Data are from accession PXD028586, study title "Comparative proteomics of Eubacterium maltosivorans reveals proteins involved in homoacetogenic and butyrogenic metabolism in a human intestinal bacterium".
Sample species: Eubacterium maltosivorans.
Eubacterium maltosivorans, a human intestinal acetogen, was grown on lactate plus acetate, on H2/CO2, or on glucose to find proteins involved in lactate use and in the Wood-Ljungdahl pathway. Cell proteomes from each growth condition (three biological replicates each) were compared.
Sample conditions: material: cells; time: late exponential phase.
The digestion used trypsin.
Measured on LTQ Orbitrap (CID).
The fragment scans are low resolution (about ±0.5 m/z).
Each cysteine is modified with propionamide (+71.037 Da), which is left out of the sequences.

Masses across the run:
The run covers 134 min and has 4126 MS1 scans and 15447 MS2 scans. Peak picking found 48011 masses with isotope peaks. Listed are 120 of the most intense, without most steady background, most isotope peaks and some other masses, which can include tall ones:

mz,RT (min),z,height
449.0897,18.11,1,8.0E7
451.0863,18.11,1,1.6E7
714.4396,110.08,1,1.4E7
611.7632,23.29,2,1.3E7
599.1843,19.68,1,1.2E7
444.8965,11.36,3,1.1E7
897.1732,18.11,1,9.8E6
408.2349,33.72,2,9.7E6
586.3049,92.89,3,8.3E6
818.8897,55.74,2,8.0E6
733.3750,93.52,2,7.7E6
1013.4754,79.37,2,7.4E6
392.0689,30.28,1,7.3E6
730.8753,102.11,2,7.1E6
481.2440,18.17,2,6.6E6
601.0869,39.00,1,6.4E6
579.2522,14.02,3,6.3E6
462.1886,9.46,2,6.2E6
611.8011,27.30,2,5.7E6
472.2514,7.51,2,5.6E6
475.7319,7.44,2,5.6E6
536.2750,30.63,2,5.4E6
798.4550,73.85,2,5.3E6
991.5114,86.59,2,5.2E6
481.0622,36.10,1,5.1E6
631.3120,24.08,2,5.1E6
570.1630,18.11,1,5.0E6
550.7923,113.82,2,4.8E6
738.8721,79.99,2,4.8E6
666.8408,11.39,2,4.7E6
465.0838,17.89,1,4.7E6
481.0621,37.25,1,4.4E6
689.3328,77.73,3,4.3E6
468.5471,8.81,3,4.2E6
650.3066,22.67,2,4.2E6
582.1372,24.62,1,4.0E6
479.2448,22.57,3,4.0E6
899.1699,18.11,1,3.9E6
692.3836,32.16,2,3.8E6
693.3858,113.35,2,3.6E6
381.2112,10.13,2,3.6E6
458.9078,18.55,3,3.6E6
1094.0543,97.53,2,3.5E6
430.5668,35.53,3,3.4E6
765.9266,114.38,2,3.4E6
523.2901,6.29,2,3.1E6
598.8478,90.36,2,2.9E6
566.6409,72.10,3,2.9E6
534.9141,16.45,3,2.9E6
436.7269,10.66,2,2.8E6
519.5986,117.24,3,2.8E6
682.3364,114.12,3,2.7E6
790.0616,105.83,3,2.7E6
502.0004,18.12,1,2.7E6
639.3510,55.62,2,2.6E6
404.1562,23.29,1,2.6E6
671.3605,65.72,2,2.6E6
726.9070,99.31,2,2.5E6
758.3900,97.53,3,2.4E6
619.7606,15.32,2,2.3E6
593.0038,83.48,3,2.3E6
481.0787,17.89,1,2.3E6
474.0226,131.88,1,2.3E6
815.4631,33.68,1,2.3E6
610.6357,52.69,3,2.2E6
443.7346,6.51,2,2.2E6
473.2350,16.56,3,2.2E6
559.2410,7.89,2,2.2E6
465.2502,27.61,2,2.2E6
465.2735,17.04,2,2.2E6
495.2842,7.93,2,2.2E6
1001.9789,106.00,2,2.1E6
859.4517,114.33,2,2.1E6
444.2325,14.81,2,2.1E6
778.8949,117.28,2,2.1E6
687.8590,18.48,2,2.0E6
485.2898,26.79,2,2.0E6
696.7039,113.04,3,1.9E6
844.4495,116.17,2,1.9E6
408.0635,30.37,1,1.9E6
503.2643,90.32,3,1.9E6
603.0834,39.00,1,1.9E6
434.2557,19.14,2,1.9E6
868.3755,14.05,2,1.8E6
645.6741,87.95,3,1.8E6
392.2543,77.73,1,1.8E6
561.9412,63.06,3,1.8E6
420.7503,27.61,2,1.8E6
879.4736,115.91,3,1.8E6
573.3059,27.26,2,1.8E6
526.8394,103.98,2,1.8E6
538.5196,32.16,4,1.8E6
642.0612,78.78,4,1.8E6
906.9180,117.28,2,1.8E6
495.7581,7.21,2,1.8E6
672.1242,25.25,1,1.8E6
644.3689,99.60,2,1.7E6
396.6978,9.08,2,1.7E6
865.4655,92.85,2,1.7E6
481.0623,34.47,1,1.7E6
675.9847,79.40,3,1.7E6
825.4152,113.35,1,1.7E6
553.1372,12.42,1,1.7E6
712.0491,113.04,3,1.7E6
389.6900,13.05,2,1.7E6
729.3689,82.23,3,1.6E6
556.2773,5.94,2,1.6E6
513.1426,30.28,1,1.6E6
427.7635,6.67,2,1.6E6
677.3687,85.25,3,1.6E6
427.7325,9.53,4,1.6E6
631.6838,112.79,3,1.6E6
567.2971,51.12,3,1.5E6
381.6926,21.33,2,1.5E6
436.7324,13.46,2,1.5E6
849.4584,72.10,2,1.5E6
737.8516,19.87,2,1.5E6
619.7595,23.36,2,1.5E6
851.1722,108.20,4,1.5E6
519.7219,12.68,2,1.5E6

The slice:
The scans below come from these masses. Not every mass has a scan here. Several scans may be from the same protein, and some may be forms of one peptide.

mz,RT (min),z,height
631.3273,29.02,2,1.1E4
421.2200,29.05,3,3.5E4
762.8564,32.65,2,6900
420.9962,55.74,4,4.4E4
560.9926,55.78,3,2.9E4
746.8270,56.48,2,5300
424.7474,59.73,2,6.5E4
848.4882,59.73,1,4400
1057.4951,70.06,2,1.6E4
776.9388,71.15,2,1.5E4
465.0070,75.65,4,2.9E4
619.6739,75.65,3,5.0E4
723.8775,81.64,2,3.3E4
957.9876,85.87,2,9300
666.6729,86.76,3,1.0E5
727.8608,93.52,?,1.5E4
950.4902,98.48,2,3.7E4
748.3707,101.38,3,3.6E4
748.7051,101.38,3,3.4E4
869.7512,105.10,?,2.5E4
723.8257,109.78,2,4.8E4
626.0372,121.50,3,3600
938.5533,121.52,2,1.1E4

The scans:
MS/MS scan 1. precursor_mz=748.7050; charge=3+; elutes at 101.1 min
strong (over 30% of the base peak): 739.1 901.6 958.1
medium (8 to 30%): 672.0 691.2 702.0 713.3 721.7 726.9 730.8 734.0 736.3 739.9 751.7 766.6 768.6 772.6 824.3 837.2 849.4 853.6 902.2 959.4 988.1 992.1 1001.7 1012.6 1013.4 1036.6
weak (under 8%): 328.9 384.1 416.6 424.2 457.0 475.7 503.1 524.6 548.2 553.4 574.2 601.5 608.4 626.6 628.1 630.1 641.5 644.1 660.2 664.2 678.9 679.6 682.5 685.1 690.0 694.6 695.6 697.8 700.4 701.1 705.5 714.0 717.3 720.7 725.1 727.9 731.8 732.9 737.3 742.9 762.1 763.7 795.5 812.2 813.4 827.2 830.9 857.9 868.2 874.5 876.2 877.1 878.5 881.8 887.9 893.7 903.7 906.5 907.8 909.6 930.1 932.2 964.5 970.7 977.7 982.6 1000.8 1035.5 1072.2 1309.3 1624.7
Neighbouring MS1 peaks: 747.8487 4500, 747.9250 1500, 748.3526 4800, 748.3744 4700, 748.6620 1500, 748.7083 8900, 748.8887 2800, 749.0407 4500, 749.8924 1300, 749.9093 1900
Peak labels: 772.6 (y12++), 837.2 (y13++ +E), 901.6 (y14++ +E), 958.1 (y15++ +L), 672.0 (y16+++ +V), 700.4 (b7+), 702.0 (b13-H2O++), 691.2 (y11++ or y17+++)
Putative peptide: ATGVLEEYEENGKPYFQLR isolated at M+1
Confidence in the match: 30%
Could also be: ATGVLEEYEENGKPYFQ(+0.98)LR (confidence 30%); ATGVLEEYEEN(+0.98)GKPYFQLR (confidence 15%)
Deamidation and a 13C precursor both add about 1 Da.

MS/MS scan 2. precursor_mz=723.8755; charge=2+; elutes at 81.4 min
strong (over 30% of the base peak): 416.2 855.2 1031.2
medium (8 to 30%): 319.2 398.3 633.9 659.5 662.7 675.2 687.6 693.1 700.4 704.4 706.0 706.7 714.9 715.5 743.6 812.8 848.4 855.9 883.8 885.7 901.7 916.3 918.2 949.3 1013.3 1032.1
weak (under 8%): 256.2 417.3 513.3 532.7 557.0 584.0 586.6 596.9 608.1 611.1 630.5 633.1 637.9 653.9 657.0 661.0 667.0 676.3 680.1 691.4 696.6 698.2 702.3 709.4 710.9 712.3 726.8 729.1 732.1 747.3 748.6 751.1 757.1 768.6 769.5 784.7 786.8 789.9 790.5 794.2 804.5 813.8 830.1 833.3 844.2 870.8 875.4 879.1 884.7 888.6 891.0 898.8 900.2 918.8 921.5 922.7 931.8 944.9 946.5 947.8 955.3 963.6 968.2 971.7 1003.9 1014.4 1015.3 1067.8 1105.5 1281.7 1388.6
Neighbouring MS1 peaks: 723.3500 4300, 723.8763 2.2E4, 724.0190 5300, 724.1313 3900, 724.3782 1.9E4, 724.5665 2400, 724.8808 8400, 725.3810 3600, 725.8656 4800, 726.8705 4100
Peak labels: 732.1 (y7+), 918.2 (y9+ +DA), 1031.2 (y10+ +L), 416.2 (b4+), 900.2 (y9-H2O+), 1013.3 (y10-H2O+), 417.3 (b4+ isotope), 1032.1 (y10+ isotope)
Putative peptide: SDVNLDATVKEAGK
Confidence in the match: 85%

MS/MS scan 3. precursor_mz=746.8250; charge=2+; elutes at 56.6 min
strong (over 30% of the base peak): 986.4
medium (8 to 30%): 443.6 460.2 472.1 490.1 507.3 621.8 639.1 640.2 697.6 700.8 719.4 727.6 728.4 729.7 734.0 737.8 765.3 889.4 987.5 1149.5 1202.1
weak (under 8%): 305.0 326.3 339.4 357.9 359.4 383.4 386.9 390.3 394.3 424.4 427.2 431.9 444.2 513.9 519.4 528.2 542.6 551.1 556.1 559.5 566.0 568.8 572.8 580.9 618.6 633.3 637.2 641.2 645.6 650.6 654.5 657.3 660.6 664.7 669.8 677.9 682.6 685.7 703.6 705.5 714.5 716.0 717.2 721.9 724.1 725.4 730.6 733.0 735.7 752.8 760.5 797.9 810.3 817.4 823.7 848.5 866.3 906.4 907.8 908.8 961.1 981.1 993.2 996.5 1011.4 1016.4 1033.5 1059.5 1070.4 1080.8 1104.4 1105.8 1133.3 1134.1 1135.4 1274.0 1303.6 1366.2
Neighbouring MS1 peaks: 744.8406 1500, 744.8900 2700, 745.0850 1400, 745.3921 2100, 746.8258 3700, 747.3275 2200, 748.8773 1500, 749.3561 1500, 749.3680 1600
Peak labels: 460.2 (y3+ +WVR), 889.4 (y7+), 986.4 (y8+ +P), 1149.5 (y9+ +Y), 507.3 (b5+), 1033.5 (b10+), 490.1 (b5-NH3+), 737.8 (precursor-H2O++), 987.5 (y8+ isotope)
Putative peptide: GDGNYPEDNAWVR
Confidence in the match: 99%

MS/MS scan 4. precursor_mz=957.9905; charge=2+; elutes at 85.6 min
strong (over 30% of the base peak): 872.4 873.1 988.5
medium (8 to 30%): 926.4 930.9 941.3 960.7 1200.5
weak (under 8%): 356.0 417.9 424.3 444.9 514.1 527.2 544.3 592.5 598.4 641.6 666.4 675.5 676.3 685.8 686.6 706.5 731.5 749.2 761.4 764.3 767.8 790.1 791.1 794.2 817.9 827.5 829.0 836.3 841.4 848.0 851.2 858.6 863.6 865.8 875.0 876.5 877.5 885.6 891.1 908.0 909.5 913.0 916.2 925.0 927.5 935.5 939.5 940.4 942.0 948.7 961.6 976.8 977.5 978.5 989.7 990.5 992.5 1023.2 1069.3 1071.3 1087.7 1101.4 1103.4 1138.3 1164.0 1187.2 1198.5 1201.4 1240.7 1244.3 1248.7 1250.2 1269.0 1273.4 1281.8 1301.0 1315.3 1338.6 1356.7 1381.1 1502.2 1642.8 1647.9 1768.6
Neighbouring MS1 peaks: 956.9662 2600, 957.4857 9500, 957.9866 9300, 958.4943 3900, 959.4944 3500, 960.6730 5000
Peak labels: none made
Putative peptide: none found

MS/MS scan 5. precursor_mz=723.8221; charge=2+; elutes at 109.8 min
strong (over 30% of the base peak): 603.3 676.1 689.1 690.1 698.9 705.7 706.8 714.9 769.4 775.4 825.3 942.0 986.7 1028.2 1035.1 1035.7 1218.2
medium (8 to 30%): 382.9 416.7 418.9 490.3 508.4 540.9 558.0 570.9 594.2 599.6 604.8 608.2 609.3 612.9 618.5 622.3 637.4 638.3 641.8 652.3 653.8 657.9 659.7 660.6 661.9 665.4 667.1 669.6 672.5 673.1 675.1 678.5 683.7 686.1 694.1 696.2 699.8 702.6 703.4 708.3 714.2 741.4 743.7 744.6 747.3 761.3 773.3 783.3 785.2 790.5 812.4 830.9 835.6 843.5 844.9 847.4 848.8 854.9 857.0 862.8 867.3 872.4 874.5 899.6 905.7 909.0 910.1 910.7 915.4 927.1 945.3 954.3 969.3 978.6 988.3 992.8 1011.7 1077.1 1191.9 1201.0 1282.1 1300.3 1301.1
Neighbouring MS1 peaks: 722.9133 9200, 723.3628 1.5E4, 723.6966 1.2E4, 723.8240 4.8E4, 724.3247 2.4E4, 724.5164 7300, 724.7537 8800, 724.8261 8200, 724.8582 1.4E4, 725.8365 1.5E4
Peak labels: 490.3 (y4+), 825.3 (y7+ +FGM), 988.3 (y8+ +Y), 1218.2 (y10+ +DD), 622.3 (b5+), 769.4 (b6+ +F), 1300.3 (b11+), 594.2 (a5+), 714.9 (precursor-H2O++), 1301.1 (b11+ isotope)
Putative peptide: DIDDYFGMETLK
Confidence in the match: 95%

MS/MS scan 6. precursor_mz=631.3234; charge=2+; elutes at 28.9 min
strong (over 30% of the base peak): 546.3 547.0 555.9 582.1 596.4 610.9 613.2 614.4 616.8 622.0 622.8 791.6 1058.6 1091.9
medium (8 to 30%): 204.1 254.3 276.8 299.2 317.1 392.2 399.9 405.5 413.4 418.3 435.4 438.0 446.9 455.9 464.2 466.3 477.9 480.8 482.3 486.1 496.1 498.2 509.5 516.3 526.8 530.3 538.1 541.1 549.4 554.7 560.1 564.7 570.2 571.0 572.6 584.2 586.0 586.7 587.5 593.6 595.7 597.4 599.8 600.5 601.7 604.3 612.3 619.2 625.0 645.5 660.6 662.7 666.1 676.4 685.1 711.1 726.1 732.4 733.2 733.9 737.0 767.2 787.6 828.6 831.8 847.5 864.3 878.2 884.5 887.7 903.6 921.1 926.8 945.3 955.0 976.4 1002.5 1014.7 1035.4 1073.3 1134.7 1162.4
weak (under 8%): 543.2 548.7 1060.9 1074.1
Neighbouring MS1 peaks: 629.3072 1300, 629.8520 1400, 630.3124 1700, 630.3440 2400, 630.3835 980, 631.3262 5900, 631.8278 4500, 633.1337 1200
Peak labels: 204.1 (y2+ +GK), 317.1 (y3+ +I), 732.4 (y7+), 847.5 (y8+ +D), 976.4 (y9+ +E), 1091.9 (y10+ +D), 546.3 (y10++), 1162.4 (y11+ +A), 582.1 (y11++), 530.3 (b5+), 945.3 (b9+), 1058.6 (b10+ +I), 299.2 (y3-H2O+), 622.0 (precursor-H2O++)
Putative peptide: VADEDMGKVIGK
Confidence in the match: 99%

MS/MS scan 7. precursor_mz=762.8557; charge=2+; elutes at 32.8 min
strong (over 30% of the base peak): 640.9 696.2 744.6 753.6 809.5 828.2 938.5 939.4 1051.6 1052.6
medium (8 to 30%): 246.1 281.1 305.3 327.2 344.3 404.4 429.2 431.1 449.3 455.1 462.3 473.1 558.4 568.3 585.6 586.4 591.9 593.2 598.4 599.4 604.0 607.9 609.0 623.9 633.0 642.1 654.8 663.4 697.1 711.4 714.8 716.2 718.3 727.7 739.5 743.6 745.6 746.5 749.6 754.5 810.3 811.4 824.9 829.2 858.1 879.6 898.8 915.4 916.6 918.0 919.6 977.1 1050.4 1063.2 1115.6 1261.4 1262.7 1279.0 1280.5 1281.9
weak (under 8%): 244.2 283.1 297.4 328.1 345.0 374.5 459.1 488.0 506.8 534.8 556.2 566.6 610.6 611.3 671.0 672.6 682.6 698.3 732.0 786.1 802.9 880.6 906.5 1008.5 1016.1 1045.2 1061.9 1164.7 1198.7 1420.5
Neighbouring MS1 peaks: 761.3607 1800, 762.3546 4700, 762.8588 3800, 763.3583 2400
Peak labels: 246.1 (y2+ +AR), 462.3 (y4+ +TD), 696.2 (y6+ +SM(+15.99)), 809.5 (y7+ +L), 938.5 (y8+ +E), 1051.6 (y9+ +I), 1280.5 (y11+ +TQ), 640.9 (y11++), 244.2 (b2+ +NE), 345.0 (b3+ +T), 473.1 (b4+ +Q), 586.4 (b5+ +I), 828.2 (b7+ +EL), 915.4 (b8+ +S), 327.2 (b3-H2O+), 455.1 (b4-H2O+), 568.3 (b5-H2O+), 558.4 (a5+), 753.6 (precursor-H2O++), 697.1 (y6+ isotope), 829.2 (b7+ isotope), 939.4 (y8+ isotope)
Putative peptide: NETQIELSM(+15.99)TDAR isolated at M+1
Confidence in the match: 99%

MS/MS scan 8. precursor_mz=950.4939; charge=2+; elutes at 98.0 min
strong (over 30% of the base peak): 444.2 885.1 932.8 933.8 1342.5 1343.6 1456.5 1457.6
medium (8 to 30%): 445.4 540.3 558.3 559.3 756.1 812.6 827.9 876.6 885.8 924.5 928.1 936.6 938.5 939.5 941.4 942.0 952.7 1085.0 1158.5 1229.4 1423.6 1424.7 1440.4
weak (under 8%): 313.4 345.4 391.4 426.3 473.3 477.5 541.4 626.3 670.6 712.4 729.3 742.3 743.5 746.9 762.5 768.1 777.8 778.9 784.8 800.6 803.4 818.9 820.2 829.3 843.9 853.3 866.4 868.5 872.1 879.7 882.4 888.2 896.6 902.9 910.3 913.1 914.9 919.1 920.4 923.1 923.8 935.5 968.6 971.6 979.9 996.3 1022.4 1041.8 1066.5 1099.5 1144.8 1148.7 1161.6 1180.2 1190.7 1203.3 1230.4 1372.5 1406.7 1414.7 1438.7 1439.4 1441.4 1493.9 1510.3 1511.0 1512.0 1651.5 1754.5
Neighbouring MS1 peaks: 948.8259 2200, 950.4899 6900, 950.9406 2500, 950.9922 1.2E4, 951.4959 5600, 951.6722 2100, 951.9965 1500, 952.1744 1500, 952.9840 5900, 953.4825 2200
Peak labels: none made
Putative peptide: none found

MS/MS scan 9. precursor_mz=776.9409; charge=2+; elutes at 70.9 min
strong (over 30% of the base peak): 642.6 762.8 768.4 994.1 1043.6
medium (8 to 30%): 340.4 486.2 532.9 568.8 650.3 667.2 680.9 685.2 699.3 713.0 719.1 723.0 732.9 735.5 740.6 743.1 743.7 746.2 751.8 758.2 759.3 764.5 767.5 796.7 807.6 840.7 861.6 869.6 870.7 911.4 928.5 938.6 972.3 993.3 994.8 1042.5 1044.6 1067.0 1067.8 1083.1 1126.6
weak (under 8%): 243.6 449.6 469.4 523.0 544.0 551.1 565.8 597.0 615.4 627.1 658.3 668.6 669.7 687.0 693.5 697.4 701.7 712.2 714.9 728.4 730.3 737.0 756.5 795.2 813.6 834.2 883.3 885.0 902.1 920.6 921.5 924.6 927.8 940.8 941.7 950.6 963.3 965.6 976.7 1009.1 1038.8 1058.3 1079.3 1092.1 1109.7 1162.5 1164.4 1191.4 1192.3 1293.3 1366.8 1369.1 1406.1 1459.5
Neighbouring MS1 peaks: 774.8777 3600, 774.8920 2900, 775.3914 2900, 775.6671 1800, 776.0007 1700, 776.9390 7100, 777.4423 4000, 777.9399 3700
Peak labels: 486.2 (y4+), 642.6 (y5+ +R), 869.6 (y7+ +NL), 1126.6 (y10+ +ADA), 685.2 (y12++ +LE), 911.4 (b9+), 469.4 (y4-NH3+), 1109.7 (y10-NH3+), 768.4 (precursor-H2O++), 870.7 (y7+ isotope)
Putative peptide: ALLEADANLRPELK
Confidence in the match: 99%

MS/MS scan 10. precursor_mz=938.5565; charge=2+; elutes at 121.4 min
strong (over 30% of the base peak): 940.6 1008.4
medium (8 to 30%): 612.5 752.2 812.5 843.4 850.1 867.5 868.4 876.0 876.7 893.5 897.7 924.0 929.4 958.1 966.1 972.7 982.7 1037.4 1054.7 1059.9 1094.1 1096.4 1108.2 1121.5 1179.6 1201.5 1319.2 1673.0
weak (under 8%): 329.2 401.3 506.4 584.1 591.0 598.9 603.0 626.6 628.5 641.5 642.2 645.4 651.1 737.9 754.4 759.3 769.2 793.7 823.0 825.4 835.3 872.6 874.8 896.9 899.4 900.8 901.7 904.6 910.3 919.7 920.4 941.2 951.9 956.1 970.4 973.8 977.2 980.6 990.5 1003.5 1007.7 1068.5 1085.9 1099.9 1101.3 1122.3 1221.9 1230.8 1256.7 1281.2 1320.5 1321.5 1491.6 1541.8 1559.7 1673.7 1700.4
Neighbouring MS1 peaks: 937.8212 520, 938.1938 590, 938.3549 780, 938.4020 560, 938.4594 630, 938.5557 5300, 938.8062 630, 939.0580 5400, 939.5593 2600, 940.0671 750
Peak labels: 612.5 (y6+), 1008.4 (y9+ +WPL), 1121.5 (y10+ +I), 868.4 (b8+), 1054.7 (b9+ +W), 1673.0 (b15+), 1037.4 (b9-NH3+), 1541.8 (b14-H2O+), 929.4 (precursor-H2O++), 1122.3 (y10+ isotope)
Putative peptide: IIVNDAEIWPLPVVIGK
Confidence in the match: 99%

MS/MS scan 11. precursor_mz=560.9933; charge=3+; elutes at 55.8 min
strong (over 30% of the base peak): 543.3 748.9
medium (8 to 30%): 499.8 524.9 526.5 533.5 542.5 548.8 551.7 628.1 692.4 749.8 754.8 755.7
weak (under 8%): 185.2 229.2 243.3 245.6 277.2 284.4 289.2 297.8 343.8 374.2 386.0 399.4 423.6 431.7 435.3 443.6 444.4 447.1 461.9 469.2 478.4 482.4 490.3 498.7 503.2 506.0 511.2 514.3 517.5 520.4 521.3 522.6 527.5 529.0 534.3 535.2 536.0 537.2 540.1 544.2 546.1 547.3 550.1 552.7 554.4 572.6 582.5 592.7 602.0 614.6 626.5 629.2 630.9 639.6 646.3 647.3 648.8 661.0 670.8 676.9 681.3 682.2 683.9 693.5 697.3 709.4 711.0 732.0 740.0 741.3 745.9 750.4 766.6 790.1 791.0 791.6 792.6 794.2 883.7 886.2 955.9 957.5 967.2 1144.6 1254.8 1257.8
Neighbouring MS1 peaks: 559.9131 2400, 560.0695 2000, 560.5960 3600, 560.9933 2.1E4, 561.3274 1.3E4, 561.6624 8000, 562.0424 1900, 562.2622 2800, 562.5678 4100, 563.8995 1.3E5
Peak labels: 883.7 (y7+), 1254.8 (y11+), 628.1 (y11++), 692.4 (y12++ +E), 748.9 (y13++ +L), 185.2 (b2+ +AL), 499.8 (y8++ or y13+++)
Putative peptide: ALLEADANLRPELKK
Confidence in the match: 99%

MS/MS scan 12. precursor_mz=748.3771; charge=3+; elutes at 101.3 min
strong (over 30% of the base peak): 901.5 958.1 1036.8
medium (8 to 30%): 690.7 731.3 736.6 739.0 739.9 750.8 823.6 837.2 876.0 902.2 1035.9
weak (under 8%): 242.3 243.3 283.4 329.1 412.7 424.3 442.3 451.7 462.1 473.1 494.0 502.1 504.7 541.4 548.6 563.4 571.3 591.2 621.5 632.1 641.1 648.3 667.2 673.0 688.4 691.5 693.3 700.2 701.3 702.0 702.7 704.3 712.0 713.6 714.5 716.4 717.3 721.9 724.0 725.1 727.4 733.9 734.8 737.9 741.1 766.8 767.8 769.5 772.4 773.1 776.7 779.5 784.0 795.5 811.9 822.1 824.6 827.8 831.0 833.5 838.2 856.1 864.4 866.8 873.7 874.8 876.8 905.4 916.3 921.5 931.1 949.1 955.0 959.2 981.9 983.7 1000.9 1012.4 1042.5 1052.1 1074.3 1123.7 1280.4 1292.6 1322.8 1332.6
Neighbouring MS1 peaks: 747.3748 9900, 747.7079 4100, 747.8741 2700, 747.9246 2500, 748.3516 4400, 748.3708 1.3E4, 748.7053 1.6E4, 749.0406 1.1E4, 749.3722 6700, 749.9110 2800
Peak labels: 563.4 (y4+), 823.6 (y6+ +PY), 690.7 (y11++), 772.4 (y12++ +Y), 837.2 (y13++ +E), 901.5 (y14++ +E), 958.1 (y15++ +L), 1035.9 (y17++ +GV), 329.1 (b4+), 442.3 (b5+ +L), 571.3 (b6+ +E), 1292.6 (b12+), 750.8 (b14-H2O++ or b14-NH3++), 824.6 (y6+ isotope)
Putative peptide: ATGVLEEYEENGKPYFQLR
Confidence in the match: 99%

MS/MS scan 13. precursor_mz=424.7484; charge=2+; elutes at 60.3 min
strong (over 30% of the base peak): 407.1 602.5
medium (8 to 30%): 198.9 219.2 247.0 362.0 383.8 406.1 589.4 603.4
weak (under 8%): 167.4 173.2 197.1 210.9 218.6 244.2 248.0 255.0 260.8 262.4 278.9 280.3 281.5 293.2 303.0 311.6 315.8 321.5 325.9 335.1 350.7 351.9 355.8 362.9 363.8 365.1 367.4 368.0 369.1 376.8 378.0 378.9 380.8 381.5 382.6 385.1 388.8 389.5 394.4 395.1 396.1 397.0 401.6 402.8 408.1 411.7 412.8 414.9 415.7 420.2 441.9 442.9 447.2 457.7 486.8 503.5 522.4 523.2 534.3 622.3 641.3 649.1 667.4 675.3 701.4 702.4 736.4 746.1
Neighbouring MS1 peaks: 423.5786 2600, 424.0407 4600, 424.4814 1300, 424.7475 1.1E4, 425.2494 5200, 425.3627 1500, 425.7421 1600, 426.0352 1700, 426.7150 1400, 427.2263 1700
Peak labels: 602.5 (y5+), 247.0 (b2+ +FV), 362.0 (b3+ +D), 589.4 (b5+ +LN), 702.4 (b6+ +I), 219.2 (a2+), 362.9 (b3+ isotope), 603.4 (y5+ isotope)
Putative peptide: FVDLNIK
Confidence in the match: 90%

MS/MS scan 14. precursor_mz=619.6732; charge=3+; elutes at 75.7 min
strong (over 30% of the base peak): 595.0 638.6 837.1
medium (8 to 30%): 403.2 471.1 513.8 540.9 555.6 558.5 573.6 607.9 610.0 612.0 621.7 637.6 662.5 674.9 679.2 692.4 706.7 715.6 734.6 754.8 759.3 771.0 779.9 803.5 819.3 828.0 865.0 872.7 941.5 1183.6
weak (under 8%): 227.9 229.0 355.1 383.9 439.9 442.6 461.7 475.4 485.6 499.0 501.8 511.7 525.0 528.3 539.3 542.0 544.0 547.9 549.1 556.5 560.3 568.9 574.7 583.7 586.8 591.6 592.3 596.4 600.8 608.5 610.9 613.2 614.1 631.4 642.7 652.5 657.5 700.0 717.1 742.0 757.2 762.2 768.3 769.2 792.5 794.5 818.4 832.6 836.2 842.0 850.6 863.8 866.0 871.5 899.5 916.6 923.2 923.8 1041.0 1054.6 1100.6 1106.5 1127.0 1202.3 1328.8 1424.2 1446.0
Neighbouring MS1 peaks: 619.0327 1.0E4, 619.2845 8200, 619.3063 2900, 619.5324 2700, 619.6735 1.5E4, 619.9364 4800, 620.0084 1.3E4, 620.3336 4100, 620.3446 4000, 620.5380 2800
Peak labels: 403.2 (y4+), 573.6 (y6+ +GL), 803.5 (y8+ +ET), 916.6 (y9+ +I), 715.6 (y13++), 779.9 (y14++ +E), 837.1 (y15++ +N), 558.5 (y15+++), 872.7 (y16++ +A), 941.5 (b8+), 471.1 (b8++), 1054.6 (b9+ +I), 1183.6 (b10+ +E), 771.0 (y14-H2O++), 828.0 (y15-H2O++), 794.5 (b7-H2O+), 662.5 (b12-H2O++), 754.8 (b14-H2O++ or b14-NH3++), 574.7 (y6+ isotope)
Putative peptide: LANEVREEIETGLAGKK
Confidence in the match: 99%

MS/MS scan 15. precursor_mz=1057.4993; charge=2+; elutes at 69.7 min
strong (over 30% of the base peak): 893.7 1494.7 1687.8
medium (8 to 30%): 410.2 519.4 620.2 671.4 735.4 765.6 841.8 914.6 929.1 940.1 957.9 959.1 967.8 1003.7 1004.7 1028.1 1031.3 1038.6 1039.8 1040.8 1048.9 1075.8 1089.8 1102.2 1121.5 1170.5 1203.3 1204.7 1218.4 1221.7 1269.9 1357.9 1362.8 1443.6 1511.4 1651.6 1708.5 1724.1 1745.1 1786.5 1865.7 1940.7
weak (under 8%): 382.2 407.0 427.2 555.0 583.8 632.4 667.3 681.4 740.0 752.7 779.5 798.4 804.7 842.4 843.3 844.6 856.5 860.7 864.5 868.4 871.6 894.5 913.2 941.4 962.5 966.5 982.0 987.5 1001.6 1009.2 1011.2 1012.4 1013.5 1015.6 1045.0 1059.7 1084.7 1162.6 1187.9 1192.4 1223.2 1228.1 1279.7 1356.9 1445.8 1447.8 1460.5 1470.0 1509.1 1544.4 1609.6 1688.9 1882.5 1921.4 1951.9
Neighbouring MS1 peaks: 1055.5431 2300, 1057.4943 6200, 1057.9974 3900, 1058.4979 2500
Peak labels: 519.4 (y5+), 620.2 (y6+ +T), 735.4 (y7+ +D), 1170.5 (y11+), 1443.6 (y14+ +SSV), 1687.8 (y16+ +PF), 957.9 (y18++ +QV), 427.2 (b5+), 671.4 (b7+ +PF), 1221.7 (b12+), 1494.7 (b15+ +GTD), 410.2 (b5-NH3+), 1204.7 (b12-NH3+), 1362.8 (b14-NH3+), 893.7 (y9+ or y17++), 1688.9 (y16+ isotope)
Putative peptide: AGAQVPFSSVNYGTDTSAEGR
Confidence in the match: 99%

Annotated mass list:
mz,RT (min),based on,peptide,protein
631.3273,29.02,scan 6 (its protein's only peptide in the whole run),VADEDMGKVIGK,khpA (rests on one peptide)
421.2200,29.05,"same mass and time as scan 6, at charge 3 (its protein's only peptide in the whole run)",VADEDMGKVIGK,khpA (rests on one peptide)
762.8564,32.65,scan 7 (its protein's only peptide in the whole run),NETQIELSM(+15.99)TDAR isolated at M+1,Phosphate propanoyltransferase (A0A4P9CAN2) (rests on one peptide)
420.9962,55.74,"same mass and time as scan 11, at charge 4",ALLEADANLRPELKK,rpsI
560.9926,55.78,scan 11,ALLEADANLRPELKK,rpsI
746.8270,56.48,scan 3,GDGNYPEDNAWVR,DUF1980 domain-containing protein (A0A4P9CCN7)
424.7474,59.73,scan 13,FVDLNIK,Indolepyruvate oxidoreductase subunit beta (A0A4P9C4P7)
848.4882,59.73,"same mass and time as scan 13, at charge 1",FVDLNIK,Indolepyruvate oxidoreductase subunit beta (A0A4P9C4P7)
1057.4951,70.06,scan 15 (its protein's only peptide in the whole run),AGAQVPFSSVNYGTDTSAEGR,Anaerobic ribonucleoside triphosphate reductase (A0A4V1GMG8) (rests on one peptide)
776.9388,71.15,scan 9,ALLEADANLRPELK,rpsI
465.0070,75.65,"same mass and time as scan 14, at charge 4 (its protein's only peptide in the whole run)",LANEVREEIETGLAGKK,pheS (rests on one peptide)
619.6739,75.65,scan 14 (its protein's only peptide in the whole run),LANEVREEIETGLAGKK,pheS (rests on one peptide)
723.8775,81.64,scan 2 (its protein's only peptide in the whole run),SDVNLDATVKEAGK,Linear primary-alkylsulfatase (A0A4P9C6Q5) (rests on one peptide)
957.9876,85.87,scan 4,not assigned,-
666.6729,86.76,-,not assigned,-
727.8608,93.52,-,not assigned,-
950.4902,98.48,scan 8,not assigned,-
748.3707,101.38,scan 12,ATGVLEEYEENGKPYFQLR,DUF1980 domain-containing protein (A0A4P9CCN7)
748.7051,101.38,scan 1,ATGVLEEYEENGKPYFQLR isolated at M+1 (only a guess),"DUF1980 domain-containing protein (A0A4P9CCN7), if the peptide is right"
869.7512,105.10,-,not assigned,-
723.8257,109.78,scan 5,DIDDYFGMETLK,rpsI
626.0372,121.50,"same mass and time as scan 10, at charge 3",IIVNDAEIWPLPVVIGK,Indolepyruvate oxidoreductase subunit beta (A0A4P9C4P7)
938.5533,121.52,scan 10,IIVNDAEIWPLPVVIGK,Indolepyruvate oxidoreductase subunit beta (A0A4P9C4P7)

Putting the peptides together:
- Scans 3 and 12: 2 peptides of DUF1980 domain-containing protein (CPZ25_015325, A0A4P9CCN7). These scans cover residues 119-150 of its 167 residues. Scan 1 may belong here too.
- Scans 5, 9 and 11: 3 peptides of Small ribosomal subunit protein uS9 (rpsI, A0A4P9CA95). These scans cover residues 34-45 and 86-100 of its 130 residues.
- Scans 10 and 13: 2 peptides of Indolepyruvate oxidoreductase subunit beta (CPZ25_002835, A0A4P9C4P7). These scans cover residues 93-109 and 175-181 of its 191 residues.